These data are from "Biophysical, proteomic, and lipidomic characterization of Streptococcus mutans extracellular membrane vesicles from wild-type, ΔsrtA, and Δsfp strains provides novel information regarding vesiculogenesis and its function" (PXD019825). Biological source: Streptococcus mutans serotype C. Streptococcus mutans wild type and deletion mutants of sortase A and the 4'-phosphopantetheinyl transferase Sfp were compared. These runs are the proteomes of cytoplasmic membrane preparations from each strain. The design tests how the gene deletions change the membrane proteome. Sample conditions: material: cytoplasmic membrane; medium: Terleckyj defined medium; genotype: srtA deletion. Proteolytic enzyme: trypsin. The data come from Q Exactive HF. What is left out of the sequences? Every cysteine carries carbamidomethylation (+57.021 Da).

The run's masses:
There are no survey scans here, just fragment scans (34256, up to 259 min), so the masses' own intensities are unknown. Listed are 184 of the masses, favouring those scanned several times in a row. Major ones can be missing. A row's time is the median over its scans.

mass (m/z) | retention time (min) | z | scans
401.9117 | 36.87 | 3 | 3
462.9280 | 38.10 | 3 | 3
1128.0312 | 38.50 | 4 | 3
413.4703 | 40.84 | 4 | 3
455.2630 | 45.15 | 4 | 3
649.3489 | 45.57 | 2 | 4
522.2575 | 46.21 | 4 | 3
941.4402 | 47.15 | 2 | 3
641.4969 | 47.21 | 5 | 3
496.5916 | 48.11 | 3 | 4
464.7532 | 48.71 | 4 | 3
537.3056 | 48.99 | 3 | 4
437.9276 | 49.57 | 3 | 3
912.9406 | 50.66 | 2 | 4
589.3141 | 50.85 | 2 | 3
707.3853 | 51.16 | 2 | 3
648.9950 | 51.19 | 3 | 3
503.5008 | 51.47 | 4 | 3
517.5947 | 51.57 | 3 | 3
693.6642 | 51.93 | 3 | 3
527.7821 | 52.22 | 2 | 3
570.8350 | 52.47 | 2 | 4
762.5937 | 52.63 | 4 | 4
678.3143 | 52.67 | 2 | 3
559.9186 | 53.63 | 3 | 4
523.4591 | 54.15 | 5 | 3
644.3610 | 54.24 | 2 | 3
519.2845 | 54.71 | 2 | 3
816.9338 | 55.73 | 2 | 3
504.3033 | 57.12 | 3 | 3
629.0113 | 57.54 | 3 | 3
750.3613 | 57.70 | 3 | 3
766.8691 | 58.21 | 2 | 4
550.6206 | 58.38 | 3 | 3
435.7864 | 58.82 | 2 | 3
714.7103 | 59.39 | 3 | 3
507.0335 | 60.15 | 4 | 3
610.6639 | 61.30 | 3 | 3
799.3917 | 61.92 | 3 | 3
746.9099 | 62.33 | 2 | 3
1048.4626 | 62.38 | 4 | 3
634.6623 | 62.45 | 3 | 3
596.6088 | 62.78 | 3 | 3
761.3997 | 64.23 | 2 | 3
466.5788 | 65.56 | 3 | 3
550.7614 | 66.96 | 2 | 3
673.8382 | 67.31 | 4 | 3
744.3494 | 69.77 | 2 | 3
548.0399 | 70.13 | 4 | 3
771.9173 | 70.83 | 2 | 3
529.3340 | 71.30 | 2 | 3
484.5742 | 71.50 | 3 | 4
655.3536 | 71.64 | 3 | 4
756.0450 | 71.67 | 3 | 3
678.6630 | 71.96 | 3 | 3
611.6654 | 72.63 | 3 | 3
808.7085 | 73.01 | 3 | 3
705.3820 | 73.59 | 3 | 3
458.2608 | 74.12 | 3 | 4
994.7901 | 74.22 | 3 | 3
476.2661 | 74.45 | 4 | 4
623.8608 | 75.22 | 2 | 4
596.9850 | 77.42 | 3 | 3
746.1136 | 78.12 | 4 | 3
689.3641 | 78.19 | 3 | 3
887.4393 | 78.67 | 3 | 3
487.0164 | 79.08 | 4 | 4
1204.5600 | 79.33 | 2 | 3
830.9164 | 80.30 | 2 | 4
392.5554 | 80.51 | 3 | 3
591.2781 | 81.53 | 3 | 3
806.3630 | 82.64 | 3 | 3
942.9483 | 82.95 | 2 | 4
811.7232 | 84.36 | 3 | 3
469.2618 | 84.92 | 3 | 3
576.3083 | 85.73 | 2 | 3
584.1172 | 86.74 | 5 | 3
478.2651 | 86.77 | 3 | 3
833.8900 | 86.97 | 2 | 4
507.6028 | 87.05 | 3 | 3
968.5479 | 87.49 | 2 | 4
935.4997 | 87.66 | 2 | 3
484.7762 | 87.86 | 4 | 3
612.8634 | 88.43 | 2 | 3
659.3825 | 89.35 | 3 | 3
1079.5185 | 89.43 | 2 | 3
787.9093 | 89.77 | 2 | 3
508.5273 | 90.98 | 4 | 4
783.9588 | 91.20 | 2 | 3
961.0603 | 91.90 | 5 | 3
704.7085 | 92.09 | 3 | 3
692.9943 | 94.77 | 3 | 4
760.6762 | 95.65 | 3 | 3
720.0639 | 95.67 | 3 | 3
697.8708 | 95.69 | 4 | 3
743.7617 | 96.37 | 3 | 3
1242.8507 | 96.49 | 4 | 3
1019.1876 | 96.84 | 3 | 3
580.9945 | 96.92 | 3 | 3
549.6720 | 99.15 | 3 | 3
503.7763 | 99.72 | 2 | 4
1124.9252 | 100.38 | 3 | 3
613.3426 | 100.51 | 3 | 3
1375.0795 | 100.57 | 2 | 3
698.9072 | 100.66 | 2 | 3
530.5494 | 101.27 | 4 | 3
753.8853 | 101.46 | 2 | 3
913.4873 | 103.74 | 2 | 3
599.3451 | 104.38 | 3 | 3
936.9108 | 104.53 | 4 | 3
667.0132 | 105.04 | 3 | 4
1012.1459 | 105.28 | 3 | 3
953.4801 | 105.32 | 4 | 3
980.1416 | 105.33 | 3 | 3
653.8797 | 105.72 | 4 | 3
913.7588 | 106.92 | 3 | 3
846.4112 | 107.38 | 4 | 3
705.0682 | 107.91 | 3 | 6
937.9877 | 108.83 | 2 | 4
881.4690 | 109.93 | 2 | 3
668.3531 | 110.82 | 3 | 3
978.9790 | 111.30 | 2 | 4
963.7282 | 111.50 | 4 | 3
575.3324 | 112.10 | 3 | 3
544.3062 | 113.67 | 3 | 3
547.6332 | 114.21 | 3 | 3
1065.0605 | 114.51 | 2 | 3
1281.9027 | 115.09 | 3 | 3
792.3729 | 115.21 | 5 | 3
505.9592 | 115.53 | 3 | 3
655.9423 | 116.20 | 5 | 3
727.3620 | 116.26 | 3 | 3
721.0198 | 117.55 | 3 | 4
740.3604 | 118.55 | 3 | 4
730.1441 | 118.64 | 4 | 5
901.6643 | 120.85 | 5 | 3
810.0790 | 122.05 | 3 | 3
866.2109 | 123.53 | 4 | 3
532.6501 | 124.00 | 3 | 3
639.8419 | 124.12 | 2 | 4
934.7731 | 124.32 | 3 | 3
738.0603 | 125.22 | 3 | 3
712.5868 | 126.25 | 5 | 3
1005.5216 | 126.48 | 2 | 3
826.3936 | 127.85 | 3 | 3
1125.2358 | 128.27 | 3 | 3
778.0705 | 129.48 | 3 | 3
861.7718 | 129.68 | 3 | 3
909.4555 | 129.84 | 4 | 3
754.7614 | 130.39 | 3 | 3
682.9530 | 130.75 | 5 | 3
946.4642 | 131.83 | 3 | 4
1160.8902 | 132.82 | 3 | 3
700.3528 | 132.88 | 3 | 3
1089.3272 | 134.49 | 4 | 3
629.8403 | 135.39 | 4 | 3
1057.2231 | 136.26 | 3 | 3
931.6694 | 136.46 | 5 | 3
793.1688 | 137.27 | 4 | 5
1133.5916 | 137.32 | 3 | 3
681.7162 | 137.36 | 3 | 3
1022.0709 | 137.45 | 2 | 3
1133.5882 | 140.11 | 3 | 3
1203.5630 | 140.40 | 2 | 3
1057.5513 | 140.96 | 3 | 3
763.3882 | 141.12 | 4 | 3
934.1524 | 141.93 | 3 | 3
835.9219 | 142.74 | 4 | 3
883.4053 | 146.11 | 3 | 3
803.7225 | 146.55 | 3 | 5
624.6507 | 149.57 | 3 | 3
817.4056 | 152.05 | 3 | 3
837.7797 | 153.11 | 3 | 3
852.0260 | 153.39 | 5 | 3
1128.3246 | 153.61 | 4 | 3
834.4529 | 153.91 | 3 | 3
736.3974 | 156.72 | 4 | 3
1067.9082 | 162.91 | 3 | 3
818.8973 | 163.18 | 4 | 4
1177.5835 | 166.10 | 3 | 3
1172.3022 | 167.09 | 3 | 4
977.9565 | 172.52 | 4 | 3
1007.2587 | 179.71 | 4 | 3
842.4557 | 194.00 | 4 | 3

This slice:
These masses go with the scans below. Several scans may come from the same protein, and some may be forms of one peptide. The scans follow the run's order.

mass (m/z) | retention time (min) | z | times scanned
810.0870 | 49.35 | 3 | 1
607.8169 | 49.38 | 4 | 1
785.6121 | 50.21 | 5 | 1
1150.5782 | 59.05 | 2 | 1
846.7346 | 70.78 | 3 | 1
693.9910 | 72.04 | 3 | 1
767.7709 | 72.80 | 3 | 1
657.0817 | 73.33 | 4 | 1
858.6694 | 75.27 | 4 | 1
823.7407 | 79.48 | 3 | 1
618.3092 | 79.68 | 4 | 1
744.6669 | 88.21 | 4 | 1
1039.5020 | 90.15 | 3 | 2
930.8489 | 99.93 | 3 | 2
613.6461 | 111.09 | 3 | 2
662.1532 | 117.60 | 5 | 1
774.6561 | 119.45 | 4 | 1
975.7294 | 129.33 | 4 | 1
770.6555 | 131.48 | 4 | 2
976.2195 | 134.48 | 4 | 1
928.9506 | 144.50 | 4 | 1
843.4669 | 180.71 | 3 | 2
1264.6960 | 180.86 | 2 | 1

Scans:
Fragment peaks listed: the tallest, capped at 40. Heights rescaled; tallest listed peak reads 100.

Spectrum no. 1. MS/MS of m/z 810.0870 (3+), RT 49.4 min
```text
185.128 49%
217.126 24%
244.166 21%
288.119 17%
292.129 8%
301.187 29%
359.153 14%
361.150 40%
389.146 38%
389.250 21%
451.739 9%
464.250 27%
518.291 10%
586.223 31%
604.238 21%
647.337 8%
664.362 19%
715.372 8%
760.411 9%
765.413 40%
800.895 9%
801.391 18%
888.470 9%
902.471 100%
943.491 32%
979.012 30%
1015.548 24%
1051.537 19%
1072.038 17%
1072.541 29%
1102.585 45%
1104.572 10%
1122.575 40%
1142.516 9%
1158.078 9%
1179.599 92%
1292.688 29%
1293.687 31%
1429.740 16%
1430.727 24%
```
Fragment annotation: 185.128 b2, 288.119 internal TGE, 292.129 internal GAY, 359.153 internal ATGE, 389.250 y4, 518.291 y5, 647.337 y6, 715.372 y13++, 760.411 y7, 888.470 y8, 943.491 y18++, 979.012 y19++, 1051.537 y9, 1072.038 y21++, 1072.541 y21++ M+1, 1104.572 y10-H2O, 1122.575 y10, 1158.078 y23++, 1179.599 y11, 1292.688 y12, 1293.687 y12 M+1, 1429.740 y13
Call: IATGEAGGITQHIGAYQIEEGGKK
Conf.: 99%

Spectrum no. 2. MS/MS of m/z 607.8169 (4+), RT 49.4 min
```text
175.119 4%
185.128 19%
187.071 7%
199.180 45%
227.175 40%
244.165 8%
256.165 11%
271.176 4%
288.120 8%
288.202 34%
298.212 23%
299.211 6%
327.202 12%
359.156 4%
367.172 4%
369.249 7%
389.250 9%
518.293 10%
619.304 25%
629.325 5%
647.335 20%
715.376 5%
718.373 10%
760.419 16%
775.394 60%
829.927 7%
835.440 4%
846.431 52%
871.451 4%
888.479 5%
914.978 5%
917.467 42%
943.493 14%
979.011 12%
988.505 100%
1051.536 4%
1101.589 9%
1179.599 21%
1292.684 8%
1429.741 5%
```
Same neutral mass as scan 1, in a different charge state and at about the same time. Shared peaks include that scan's y8, y9, y11, y12, y13, y13++, y18++ and y19++.
Fragment annotation: 185.128 b2, 288.120 internal TGE, 359.156 internal ATGE, 367.172 internal TQH, 389.250 y4, 518.293 y5, 629.325 y18+++, 647.335 y6, 715.376 y13++, 760.419 y7, 829.927 y15++, 871.451 b10, 888.479 y8, 914.978 y17++, 943.493 y18++, 979.011 y19++, 1051.536 y9, 1179.599 y11, 1292.684 y12, 1429.741 y13
Call: IATGEAGGITQHIGAYQIEEGGKK
Conf.: 99%
Likely co-fragmented peptide: ILAAAGVSEDIR, 2+, precursor 607.84. Ions: 175.119 y1, 227.175 b2, 288.202 y2, 298.212 b3, 369.249 b4, 619.304 y5, 718.373 y6, 775.394 y7, 846.431 y8, 917.467 y9, 988.505 y10, 1101.589 y11

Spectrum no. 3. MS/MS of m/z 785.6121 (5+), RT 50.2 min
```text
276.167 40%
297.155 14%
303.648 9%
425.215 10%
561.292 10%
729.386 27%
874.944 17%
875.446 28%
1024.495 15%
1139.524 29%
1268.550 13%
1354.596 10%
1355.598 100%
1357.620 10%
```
Fragment annotation: 276.167 y2, 297.155 internal APQ, 425.215 y8-NH3++, 561.292 y5, 729.386 y7, 874.944 y16++, 875.446 y16++ M+1
Call: KLNQKEQPTVEAAATAAPQAQPQTVEQVTHPAAVDTR
Conf.: 60%
Alternative assignments: something unlisted (40%)

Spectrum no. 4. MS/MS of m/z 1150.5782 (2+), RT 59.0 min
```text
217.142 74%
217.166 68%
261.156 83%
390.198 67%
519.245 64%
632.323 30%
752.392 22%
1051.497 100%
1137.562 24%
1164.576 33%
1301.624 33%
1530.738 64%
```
Against scan 2, the neutral mass is about 128.10 Da lighter. Shifted by that mass: that scan's y4 to 261.156 (y3 here), y5 to 390.198 (y4 here), y6 to 519.245 (y5 here), y7 to 632.323 (y6 here), y11 to 1051.497 (y10 here).
Fragment annotation: 261.156 y3, 390.198 y4, 519.245 y5, 632.323 y6, 752.392 b9-H2O, 1051.497 y10, 1164.576 y11, 1301.624 y12, 1530.738 y14
Call: IATGEAGGITQHIGAYQIEEGGK
Conf.: 90%

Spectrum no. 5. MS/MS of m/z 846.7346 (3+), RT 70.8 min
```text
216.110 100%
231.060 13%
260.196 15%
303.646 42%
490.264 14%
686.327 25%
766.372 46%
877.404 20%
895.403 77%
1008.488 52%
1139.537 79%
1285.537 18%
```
Fragment annotation: 231.060 b2, 260.196 y2, 686.327 b6, 766.372 y6, 877.404 y7-H2O, 895.403 y7, 1008.488 y8, 1139.537 y9, 1285.537 b13
Call: DDVKEVGNGQEGGLMIENYNDIK isolated at M+1
Conf.: 85%
Alternative assignments: something unlisted (15%)

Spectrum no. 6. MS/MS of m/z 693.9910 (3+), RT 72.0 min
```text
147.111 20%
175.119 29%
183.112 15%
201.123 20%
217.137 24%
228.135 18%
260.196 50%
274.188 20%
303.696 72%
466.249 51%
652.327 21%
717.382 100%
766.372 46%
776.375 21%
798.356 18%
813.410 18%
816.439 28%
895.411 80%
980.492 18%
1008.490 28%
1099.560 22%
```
Fragment annotation: 147.111 y1, 201.123 a2, 228.135 internal GGL, 260.196 y2, 652.327 y5, 766.372 y6, 895.411 y7, 1008.490 y8
Call: EVGNGQEGGLMIENYNDIK
Conf.: 90%

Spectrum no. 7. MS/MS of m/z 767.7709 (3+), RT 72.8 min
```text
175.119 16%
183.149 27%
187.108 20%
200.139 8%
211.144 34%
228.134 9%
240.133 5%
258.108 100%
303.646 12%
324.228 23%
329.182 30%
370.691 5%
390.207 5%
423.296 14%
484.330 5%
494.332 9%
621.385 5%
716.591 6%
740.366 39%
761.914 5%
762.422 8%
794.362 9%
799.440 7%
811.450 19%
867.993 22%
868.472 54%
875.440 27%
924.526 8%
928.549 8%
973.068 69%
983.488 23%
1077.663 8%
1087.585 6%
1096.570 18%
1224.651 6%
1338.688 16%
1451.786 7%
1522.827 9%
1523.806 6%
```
Fragment annotation: 175.119 y1, 183.149 internal PI-CO, 200.139 internal IN-CO, 211.144 internal PI, 228.134 internal IN, 258.108 b3, 324.228 internal PII, 370.691 y7++, 423.296 internal VPII, 494.332 internal PIIVA, 740.366 y7, 761.914 y14++, 811.450 y15++, 867.993 y16++, 868.472 y8, 924.526 y17++, 973.068 y18++, 983.488 y9, 1096.570 y10, 1224.651 y11, 1338.688 y12, 1451.786 y13, 1522.827 y14
Call: AADVPIIVAINKIDKPGANPER
Conf.: 99%

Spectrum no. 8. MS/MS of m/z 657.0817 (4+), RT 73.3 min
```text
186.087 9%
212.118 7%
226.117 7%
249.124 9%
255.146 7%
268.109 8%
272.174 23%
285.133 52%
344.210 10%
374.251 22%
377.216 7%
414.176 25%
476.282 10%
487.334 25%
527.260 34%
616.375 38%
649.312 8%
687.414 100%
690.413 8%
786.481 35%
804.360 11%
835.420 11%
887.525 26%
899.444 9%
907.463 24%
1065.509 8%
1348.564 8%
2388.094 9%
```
Fragment annotation: 285.133 b2, 344.210 y6++, 374.251 y3, 414.176 b3, 487.334 y4, 527.260 b4, 616.375 y5, 687.414 y6, 786.481 y7, 887.525 y8
Call: FHELPKEFEYTEGMTVAEIAKR
Conf.: 90%
Likely co-fragmented peptide: VTDPIM[+15.9949]ASTMGCTLVTTR, 3+, precursor 657.32. Ions: 377.216 y3, 476.282 y4, 690.413 y6, 907.463 y8

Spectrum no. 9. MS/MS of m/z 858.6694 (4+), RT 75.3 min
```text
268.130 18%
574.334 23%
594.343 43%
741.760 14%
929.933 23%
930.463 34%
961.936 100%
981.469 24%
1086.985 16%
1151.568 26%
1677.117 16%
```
Fragment annotation: 574.334 y5, 961.936 y17++, 981.469 y8, 1151.568 y10
Call: VAAPSTPVSITGLNEAPM[+15.9949]AGDHFAVYEDEKAAR isolated at M+1
Conf.: 55%
Alternative assignments: VAAPSTPVSITGLN[+0.9840]EAPM[+15.9949]AGDHFAVYEDEKAAR (5%); something unlisted (40%)
Deamidation and a 13C precursor both add about 1 Da.

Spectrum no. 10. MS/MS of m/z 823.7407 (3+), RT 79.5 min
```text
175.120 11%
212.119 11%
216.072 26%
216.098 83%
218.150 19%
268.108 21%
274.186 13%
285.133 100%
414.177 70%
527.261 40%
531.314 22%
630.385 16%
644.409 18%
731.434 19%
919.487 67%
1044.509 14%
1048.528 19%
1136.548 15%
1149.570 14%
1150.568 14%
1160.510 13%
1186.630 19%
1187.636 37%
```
Relative to scan 8, this peptide measures about 156.10 Da lighter. Recurring here: scan 8's b2, b3 and b4. Moved by the same mass: that scan's y3 to 218.150 (y2 here), y6 to 531.314 (y5 here), y7 to 630.385 (y6 here), y8 to 731.434 (y7 here).
Fragment annotation: 218.150 y2, 285.133 b2, 414.177 b3, 527.261 b4, 531.314 y5, 630.385 y6, 731.434 y7, 919.487 y9, 1048.528 y10, 1149.570 y11, 1150.568 y11 M+1
Call: FHELPKEFEYTEGMTVAEIAK
Conf.: 99%

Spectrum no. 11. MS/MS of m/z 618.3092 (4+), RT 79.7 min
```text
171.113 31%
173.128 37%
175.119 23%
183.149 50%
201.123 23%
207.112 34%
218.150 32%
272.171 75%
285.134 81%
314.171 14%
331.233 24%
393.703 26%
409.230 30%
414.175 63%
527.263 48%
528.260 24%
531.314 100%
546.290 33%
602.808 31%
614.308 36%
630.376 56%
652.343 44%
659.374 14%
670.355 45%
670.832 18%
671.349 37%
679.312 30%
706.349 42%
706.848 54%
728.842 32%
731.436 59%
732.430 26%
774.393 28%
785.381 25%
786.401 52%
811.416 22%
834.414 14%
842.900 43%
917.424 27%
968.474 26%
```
Fragment annotation: 201.123 y2-NH3, 218.150 y2, 285.134 b2, 314.171 internal AEI, 331.233 y3, 414.175 b3, 527.263 b4, 531.314 y5, 630.376 y6, 731.436 y7
Call: FHELPKEFEYTEGMTVAEIAK isolated at M+1
Conf.: 90%

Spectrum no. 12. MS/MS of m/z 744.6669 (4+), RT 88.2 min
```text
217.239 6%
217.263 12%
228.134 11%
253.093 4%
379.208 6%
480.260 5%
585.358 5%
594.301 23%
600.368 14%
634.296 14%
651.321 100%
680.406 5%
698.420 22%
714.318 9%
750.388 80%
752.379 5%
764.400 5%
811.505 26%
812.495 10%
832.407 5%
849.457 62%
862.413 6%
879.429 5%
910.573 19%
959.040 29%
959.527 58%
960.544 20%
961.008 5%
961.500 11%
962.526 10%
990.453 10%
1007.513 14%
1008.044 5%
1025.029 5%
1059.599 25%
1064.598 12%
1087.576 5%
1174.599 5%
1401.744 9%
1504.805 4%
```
Fragment annotation: 228.134 internal VQ, 379.208 y3, 480.260 y4, 594.301 y5, 634.296 y6-NH3, 651.321 y6, 680.406 b8-H2O, 698.420 b8, 750.388 y7, 811.505 b9, 849.457 y8, 910.573 b10, 959.040 b19++, 961.008 y18-NH3++, 962.526 y9, 1025.029 y19-NH3++, 1059.599 y10, 1401.744 y13
Call: GKGAVATLLVQQGTLHVQDPIVVGNTFGR
Conf.: 90%

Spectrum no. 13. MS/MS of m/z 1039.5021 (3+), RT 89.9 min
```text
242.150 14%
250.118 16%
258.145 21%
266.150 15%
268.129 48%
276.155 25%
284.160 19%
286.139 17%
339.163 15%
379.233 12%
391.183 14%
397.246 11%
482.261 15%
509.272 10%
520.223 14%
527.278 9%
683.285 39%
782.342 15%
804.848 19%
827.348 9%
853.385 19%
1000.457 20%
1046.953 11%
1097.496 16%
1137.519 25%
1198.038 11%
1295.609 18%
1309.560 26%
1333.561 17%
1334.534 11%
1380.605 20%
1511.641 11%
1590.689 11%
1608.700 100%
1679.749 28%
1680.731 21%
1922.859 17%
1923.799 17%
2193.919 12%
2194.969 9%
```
Fragment annotation: 242.150 b3, 258.145 y2-H2O, 266.150 internal PVS-H2O, 268.129 internal PST-H2O, 276.155 y2, 284.160 internal PVS, 286.139 internal PST, 391.183 y3, 397.246 internal PVSI, 482.261 internal PSTPV, 509.272 b6-H2O, 520.223 y4, 527.278 b6, 683.285 y5, 782.342 y6, 804.848 y14++, 853.385 y7, 1000.457 y8, 1046.953 y19++, 1097.496 y20++, 1137.519 y9, 1295.609 y24++, 1309.560 y11, 1380.605 y12, 1511.641 y13, 1590.689 y14-H2O, 1608.700 y14, 1679.749 y15, 1922.859 y17
Call: VAAPSTPVSITGLNEAPMAGDHFAVYEDEK
Conf.: 99%

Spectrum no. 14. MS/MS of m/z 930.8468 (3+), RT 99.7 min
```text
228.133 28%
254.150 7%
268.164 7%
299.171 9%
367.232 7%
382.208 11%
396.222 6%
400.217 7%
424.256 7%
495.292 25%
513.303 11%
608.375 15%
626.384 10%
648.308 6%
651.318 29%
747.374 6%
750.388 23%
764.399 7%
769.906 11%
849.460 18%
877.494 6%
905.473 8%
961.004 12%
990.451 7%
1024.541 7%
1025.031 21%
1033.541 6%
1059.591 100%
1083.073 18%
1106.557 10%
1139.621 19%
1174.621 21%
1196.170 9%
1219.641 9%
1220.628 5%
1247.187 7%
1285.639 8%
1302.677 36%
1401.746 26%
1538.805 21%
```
Against scan 12, this peptide measures about 185.12 Da lighter. Shared peaks include that scan's y6, y7, y8, y10 and y13. Shifted by that mass: scan 12's b8 to 513.303 (b6 here), b9 to 626.384 (b7 here).
Fragment annotation: 228.133 b3, 299.171 b4, 382.208 b5-H2O, 400.217 b5, 495.292 b6-H2O, 513.303 b6, 608.375 b7-H2O, 626.384 b7, 651.318 y6, 750.388 y7, 769.906 y14++, 849.460 y8, 905.473 y17++, 961.004 y18-NH3++, 1024.541 y19-H2O++, 1025.031 y19-NH3++, 1033.541 y19++, 1059.591 y10, 1083.073 y20++, 1174.621 y11, 1196.170 y22++, 1285.639 y12-NH3, 1302.677 y12, 1401.746 y13, 1538.805 y14
Call: GAVATLLVQQGTLHVQDPIVVGNTFGR
Conf.: 99%

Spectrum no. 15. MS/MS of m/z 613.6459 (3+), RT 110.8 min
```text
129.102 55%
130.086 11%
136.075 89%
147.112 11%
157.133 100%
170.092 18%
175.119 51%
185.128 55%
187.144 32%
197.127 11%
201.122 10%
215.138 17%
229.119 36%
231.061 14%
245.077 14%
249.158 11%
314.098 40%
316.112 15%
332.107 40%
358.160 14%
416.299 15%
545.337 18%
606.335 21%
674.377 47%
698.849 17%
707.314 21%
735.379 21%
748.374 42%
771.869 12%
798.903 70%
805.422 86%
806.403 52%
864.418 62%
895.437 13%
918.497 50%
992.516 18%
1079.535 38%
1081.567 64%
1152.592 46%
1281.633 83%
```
Fragment annotation: 136.075 imm(Y), 175.119 y1, 187.144 internal TI-CO, 197.127 internal TI-H2O, 201.122 a2, 215.138 internal TI, 229.119 b2, 231.061 internal DD, 314.098 internal DDT-H2O, 332.107 internal DDT, 416.299 y3, 545.337 y4, 674.377 y5, 805.422 y6, 918.497 y7, 1081.567 y8, 1152.592 y9, 1281.633 y10
Call: IDDTIEAYIMEEIKR
Conf.: 99%
Likely co-fragmented peptide: AIIDEAFSKEEFAAAAR, 3+, precursor 613.65. Ions: 185.128 b2, 606.335 y6, 735.379 y7, 864.418 y8, 992.516 y9, 1079.535 y10

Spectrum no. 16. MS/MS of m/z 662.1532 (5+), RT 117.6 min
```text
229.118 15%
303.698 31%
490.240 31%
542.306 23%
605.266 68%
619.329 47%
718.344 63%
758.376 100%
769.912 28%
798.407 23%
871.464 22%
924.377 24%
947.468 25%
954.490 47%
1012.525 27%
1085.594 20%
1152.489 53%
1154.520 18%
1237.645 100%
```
Fragment annotation: 229.118 internal DI, 542.306 b6, 619.329 y11++, 758.376 b8, 798.407 y7, 871.464 b9, 954.490 b10-H2O, 1012.525 y9, 1085.594 b11, 1237.645 y11
Call: ARGASVTDITILIVAADDGVMPQTIEAINHSK
Conf.: 60%
Alternative assignments: something unlisted (40%)
Likely co-fragmented peptide: AHWDLGEDLDILDWER, 3+, precursor 661.64. Ions: 490.240 y3, 605.266 y4, 718.344 y5, 924.377 b8, 1152.489 b10

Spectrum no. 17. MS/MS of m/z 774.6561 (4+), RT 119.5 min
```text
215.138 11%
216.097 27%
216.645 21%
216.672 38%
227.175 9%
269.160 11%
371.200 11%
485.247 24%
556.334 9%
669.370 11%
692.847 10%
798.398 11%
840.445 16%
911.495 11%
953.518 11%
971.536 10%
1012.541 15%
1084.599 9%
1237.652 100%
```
Fragment annotation: 215.138 internal IT, 216.097 b3, 227.175 internal IL, 371.200 y3, 485.247 y4, 669.370 y6, 692.847 y12++, 840.445 b9-H2O, 911.495 y8, 953.518 b10-H2O, 971.536 b10, 1012.541 y9, 1237.652 y11
Call: GASVTDITILIVAADDGVM[+15.9949]PQTIEAINHSK
Conf.: 90%

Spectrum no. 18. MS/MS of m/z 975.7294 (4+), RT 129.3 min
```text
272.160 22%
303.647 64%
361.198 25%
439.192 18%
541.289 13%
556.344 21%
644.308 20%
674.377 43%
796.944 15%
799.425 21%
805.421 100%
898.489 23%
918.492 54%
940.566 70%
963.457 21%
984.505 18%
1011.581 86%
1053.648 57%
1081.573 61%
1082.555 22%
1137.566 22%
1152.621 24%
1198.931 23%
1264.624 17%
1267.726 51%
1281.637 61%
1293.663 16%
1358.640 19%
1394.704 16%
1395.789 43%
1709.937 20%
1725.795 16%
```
Against scan 15, this peptide measures about 2060.97 Da heavier. The peaks in common include scan 15's y5, y6, y7, y8 and y10.
Fragment annotation: 361.198 y8+++, 439.192 b5-H2O, 541.289 y8++, 674.377 y5, 805.421 y6, 918.492 y7, 1081.573 y8, 1152.621 y9, 1264.624 y10-NH3, 1281.637 y10, 1293.663 y21++
Call: EVGNGQEGGLMIENYNDIKIDDTIEAYIMEEIKR
Conf.: 60%
Alternative assignments: something unlisted (40%)
Likely co-fragmented peptide: KISNIQDVLPLLEEVLK, 2+, precursor 976.08. Ions: 556.344 b5, 799.425 b7, 940.566 y8, 1011.581 b9, 1053.648 y9

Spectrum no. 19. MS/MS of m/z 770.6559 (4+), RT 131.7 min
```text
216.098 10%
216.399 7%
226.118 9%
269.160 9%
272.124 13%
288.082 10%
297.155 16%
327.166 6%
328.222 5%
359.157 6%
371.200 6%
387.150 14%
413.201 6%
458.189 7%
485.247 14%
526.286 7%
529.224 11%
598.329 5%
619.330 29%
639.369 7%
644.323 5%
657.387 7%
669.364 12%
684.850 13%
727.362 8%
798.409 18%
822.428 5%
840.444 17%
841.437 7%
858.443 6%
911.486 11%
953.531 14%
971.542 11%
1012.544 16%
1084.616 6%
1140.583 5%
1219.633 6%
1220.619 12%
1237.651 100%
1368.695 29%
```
Against scan 17, this peptide measures about 16.00 Da lighter. Recurring here: that scan's b3, b10, y3, y4, y6, y8, y9 and y11. Shifted by that mass, divided by the ion's charge: scan 17's y12++ to 684.850.
Fragment annotation: 216.098 b3, 226.118 internal PQ, 272.124 internal DGV, 288.082 internal DDG, 297.155 b4-H2O, 327.166 internal PQT, 328.222 internal ITI, 371.200 y3, 387.150 internal DDGV, 485.247 y4, 598.329 y5, 619.330 y11++, 644.323 b7, 669.364 y6, 684.850 y12++, 727.362 b8-H2O, 798.409 y7, 840.444 b9-H2O, 858.443 b9, 911.486 y8, 953.531 b10-H2O, 971.542 b10, 1012.544 y9, 1084.616 b11, 1140.583 y10, 1219.633 y11-H2O, 1220.619 y11-NH3, 1237.651 y11, 1368.695 y12
Call: GASVTDITILIVAADDGVMPQTIEAINHSK
Conf.: 99%

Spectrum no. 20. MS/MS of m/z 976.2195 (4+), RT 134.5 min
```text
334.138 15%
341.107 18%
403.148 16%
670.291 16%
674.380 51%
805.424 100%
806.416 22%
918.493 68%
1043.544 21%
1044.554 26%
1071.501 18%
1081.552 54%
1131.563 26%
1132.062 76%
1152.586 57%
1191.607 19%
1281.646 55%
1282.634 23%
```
Fragment annotation: 674.380 y5, 805.424 y6, 918.493 y7, 1081.552 y8, 1152.586 y9, 1281.646 y10
Call: EVGN[+0.9840]GQEGGLMIENYNDIKIDDTIEAYIMEEIKR isolated at M+1
Conf.: 35%
Alternative assignments: EVGNGQEGGLMIEN[+0.9840]YNDIKIDDTIEAYIMEEIKR isolated at M+1 (5%); EVGNGQEGGLMIENYN[+0.9840]DIKIDDTIEAYIMEEIKR isolated at M+1 (5%); EVGNGQEGGLMIENYNDIKIDDTIEAYIMEEIKR isolated at M+2 (5%); something unlisted (50%)
Deamidation and a 13C precursor both add about 1 Da.

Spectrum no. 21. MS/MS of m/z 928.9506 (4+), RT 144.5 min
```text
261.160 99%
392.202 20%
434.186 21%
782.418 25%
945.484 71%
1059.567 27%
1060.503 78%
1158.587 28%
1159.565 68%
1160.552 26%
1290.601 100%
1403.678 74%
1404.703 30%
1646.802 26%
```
Fragment annotation: 261.160 b2, 392.202 b3, 782.418 y7, 945.484 y8, 1060.503 y9, 1159.565 y10, 1290.601 y11, 1403.678 y12
Call: LFMMGVMATQNQSLDADTIELLMVDYGIEAHQK
Conf.: 90%

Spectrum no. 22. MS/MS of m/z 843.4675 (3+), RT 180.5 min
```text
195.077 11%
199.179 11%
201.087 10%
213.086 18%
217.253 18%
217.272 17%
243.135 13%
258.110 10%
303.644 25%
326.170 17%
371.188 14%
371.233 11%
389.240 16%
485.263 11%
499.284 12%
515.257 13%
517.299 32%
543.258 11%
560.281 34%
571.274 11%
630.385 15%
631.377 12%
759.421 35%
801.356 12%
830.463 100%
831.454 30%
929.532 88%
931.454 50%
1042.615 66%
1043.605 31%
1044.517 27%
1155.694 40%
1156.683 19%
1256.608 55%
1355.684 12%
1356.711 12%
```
Fragment annotation: 201.087 internal AE, 243.135 internal IE, 258.110 internal QE, 371.233 y3-H2O, 389.240 y3, 485.263 internal IEEL, 499.284 y4-H2O, 517.299 y4, 543.258 b5-NH3, 560.281 b5, 630.385 y5, 759.421 y6, 830.463 y7, 929.532 y8, 931.454 b8, 1042.615 y9, 1155.694 y10, 1256.608 b11-H2O, 1355.684 b12-H2O
Call: FGQNIEELLETVLLVAEIQELK
Conf.: 99%

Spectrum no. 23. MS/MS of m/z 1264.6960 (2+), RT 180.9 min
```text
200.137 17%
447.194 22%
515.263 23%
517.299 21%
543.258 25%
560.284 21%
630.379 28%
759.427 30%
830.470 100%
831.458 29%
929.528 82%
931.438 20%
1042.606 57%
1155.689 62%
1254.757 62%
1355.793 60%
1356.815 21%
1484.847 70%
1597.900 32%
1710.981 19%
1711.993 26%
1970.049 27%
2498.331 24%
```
The same neutral mass as scan 22, in a different charge state and at about the same time. Shared peaks include that scan's b8, y4, y5, y6, y7, y8, y9 and y10.
Fragment annotation: 447.194 b4, 517.299 y4, 543.258 b5-NH3, 560.284 b5, 630.379 y5, 759.427 y6, 830.470 y7, 929.528 y8, 931.438 b8, 1042.606 y9, 1155.689 y10, 1254.757 y11, 1355.793 y12, 1484.847 y13, 1597.900 y14, 1710.981 y15, 1711.993 y15 M+1
Call: FGQNIEELLETVLLVAEIQELK
Conf.: 99%

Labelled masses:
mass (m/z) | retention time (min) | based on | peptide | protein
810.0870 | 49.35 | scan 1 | IATGEAGGITQHIGAYQIEEGGKK | infB
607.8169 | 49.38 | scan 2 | IATGEAGGITQHIGAYQIEEGGKK | infB
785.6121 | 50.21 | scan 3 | KLNQKEQPTVEAAATAAPQAQPQTVEQVTHPAAVDTR (uncertain) | infB, if the peptide is right
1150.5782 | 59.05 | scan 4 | IATGEAGGITQHIGAYQIEEGGK | infB
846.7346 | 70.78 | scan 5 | DDVKEVGNGQEGGLMIENYNDIK isolated at M+1 | infB
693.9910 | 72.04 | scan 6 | EVGNGQEGGLMIENYNDIK | infB
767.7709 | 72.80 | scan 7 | AADVPIIVAINKIDKPGANPER | infB
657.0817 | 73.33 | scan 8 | FHELPKEFEYTEGMTVAEIAKR | infB
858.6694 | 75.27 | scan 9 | VAAPSTPVSITGLNEAPM[+15.9949]AGDHFAVYEDEKAAR isolated at M+1 (uncertain) | infB, if the peptide is right
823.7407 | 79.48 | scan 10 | FHELPKEFEYTEGMTVAEIAK | infB
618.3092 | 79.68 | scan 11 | FHELPKEFEYTEGMTVAEIAK isolated at M+1 | infB
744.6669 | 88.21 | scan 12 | GKGAVATLLVQQGTLHVQDPIVVGNTFGR | infB
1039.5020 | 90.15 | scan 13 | VAAPSTPVSITGLNEAPMAGDHFAVYEDEK | infB
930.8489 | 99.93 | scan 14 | GAVATLLVQQGTLHVQDPIVVGNTFGR | infB
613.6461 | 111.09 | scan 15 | IDDTIEAYIMEEIKR | infB
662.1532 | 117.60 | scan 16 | ARGASVTDITILIVAADDGVMPQTIEAINHSK (uncertain) | infB, if the peptide is right
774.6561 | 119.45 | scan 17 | GASVTDITILIVAADDGVM[+15.9949]PQTIEAINHSK | infB
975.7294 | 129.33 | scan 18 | EVGNGQEGGLMIENYNDIKIDDTIEAYIMEEIKR (uncertain) | infB, if the peptide is right
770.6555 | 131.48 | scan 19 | GASVTDITILIVAADDGVMPQTIEAINHSK | infB
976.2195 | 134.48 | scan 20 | EVGN[+0.9840]GQEGGLMIENYNDIKIDDTIEAYIMEEIKR isolated at M+1 (only a guess) | infB, if the peptide is right
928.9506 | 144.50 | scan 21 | LFMMGVMATQNQSLDADTIELLMVDYGIEAHQK | infB
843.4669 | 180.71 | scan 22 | FGQNIEELLETVLLVAEIQELK | infB
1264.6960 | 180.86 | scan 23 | FGQNIEELLETVLLVAEIQELK | infB

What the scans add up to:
- Scans 1, 2, 4, 5, 6, 7, 8, 10, 11, 12, 13, 14, 15, 17, 19, 21, 22 and 23: 14 peptides of Translation initiation factor IF-2 (infB, Q8DVP9). These scans cover residues 328-349, 361-393, 445-468, 487-538, 566-587, 606-634, 648-677 and 879-916 of its 916 residues. Scans 3, 9, 16, 18 and 20 may belong here too.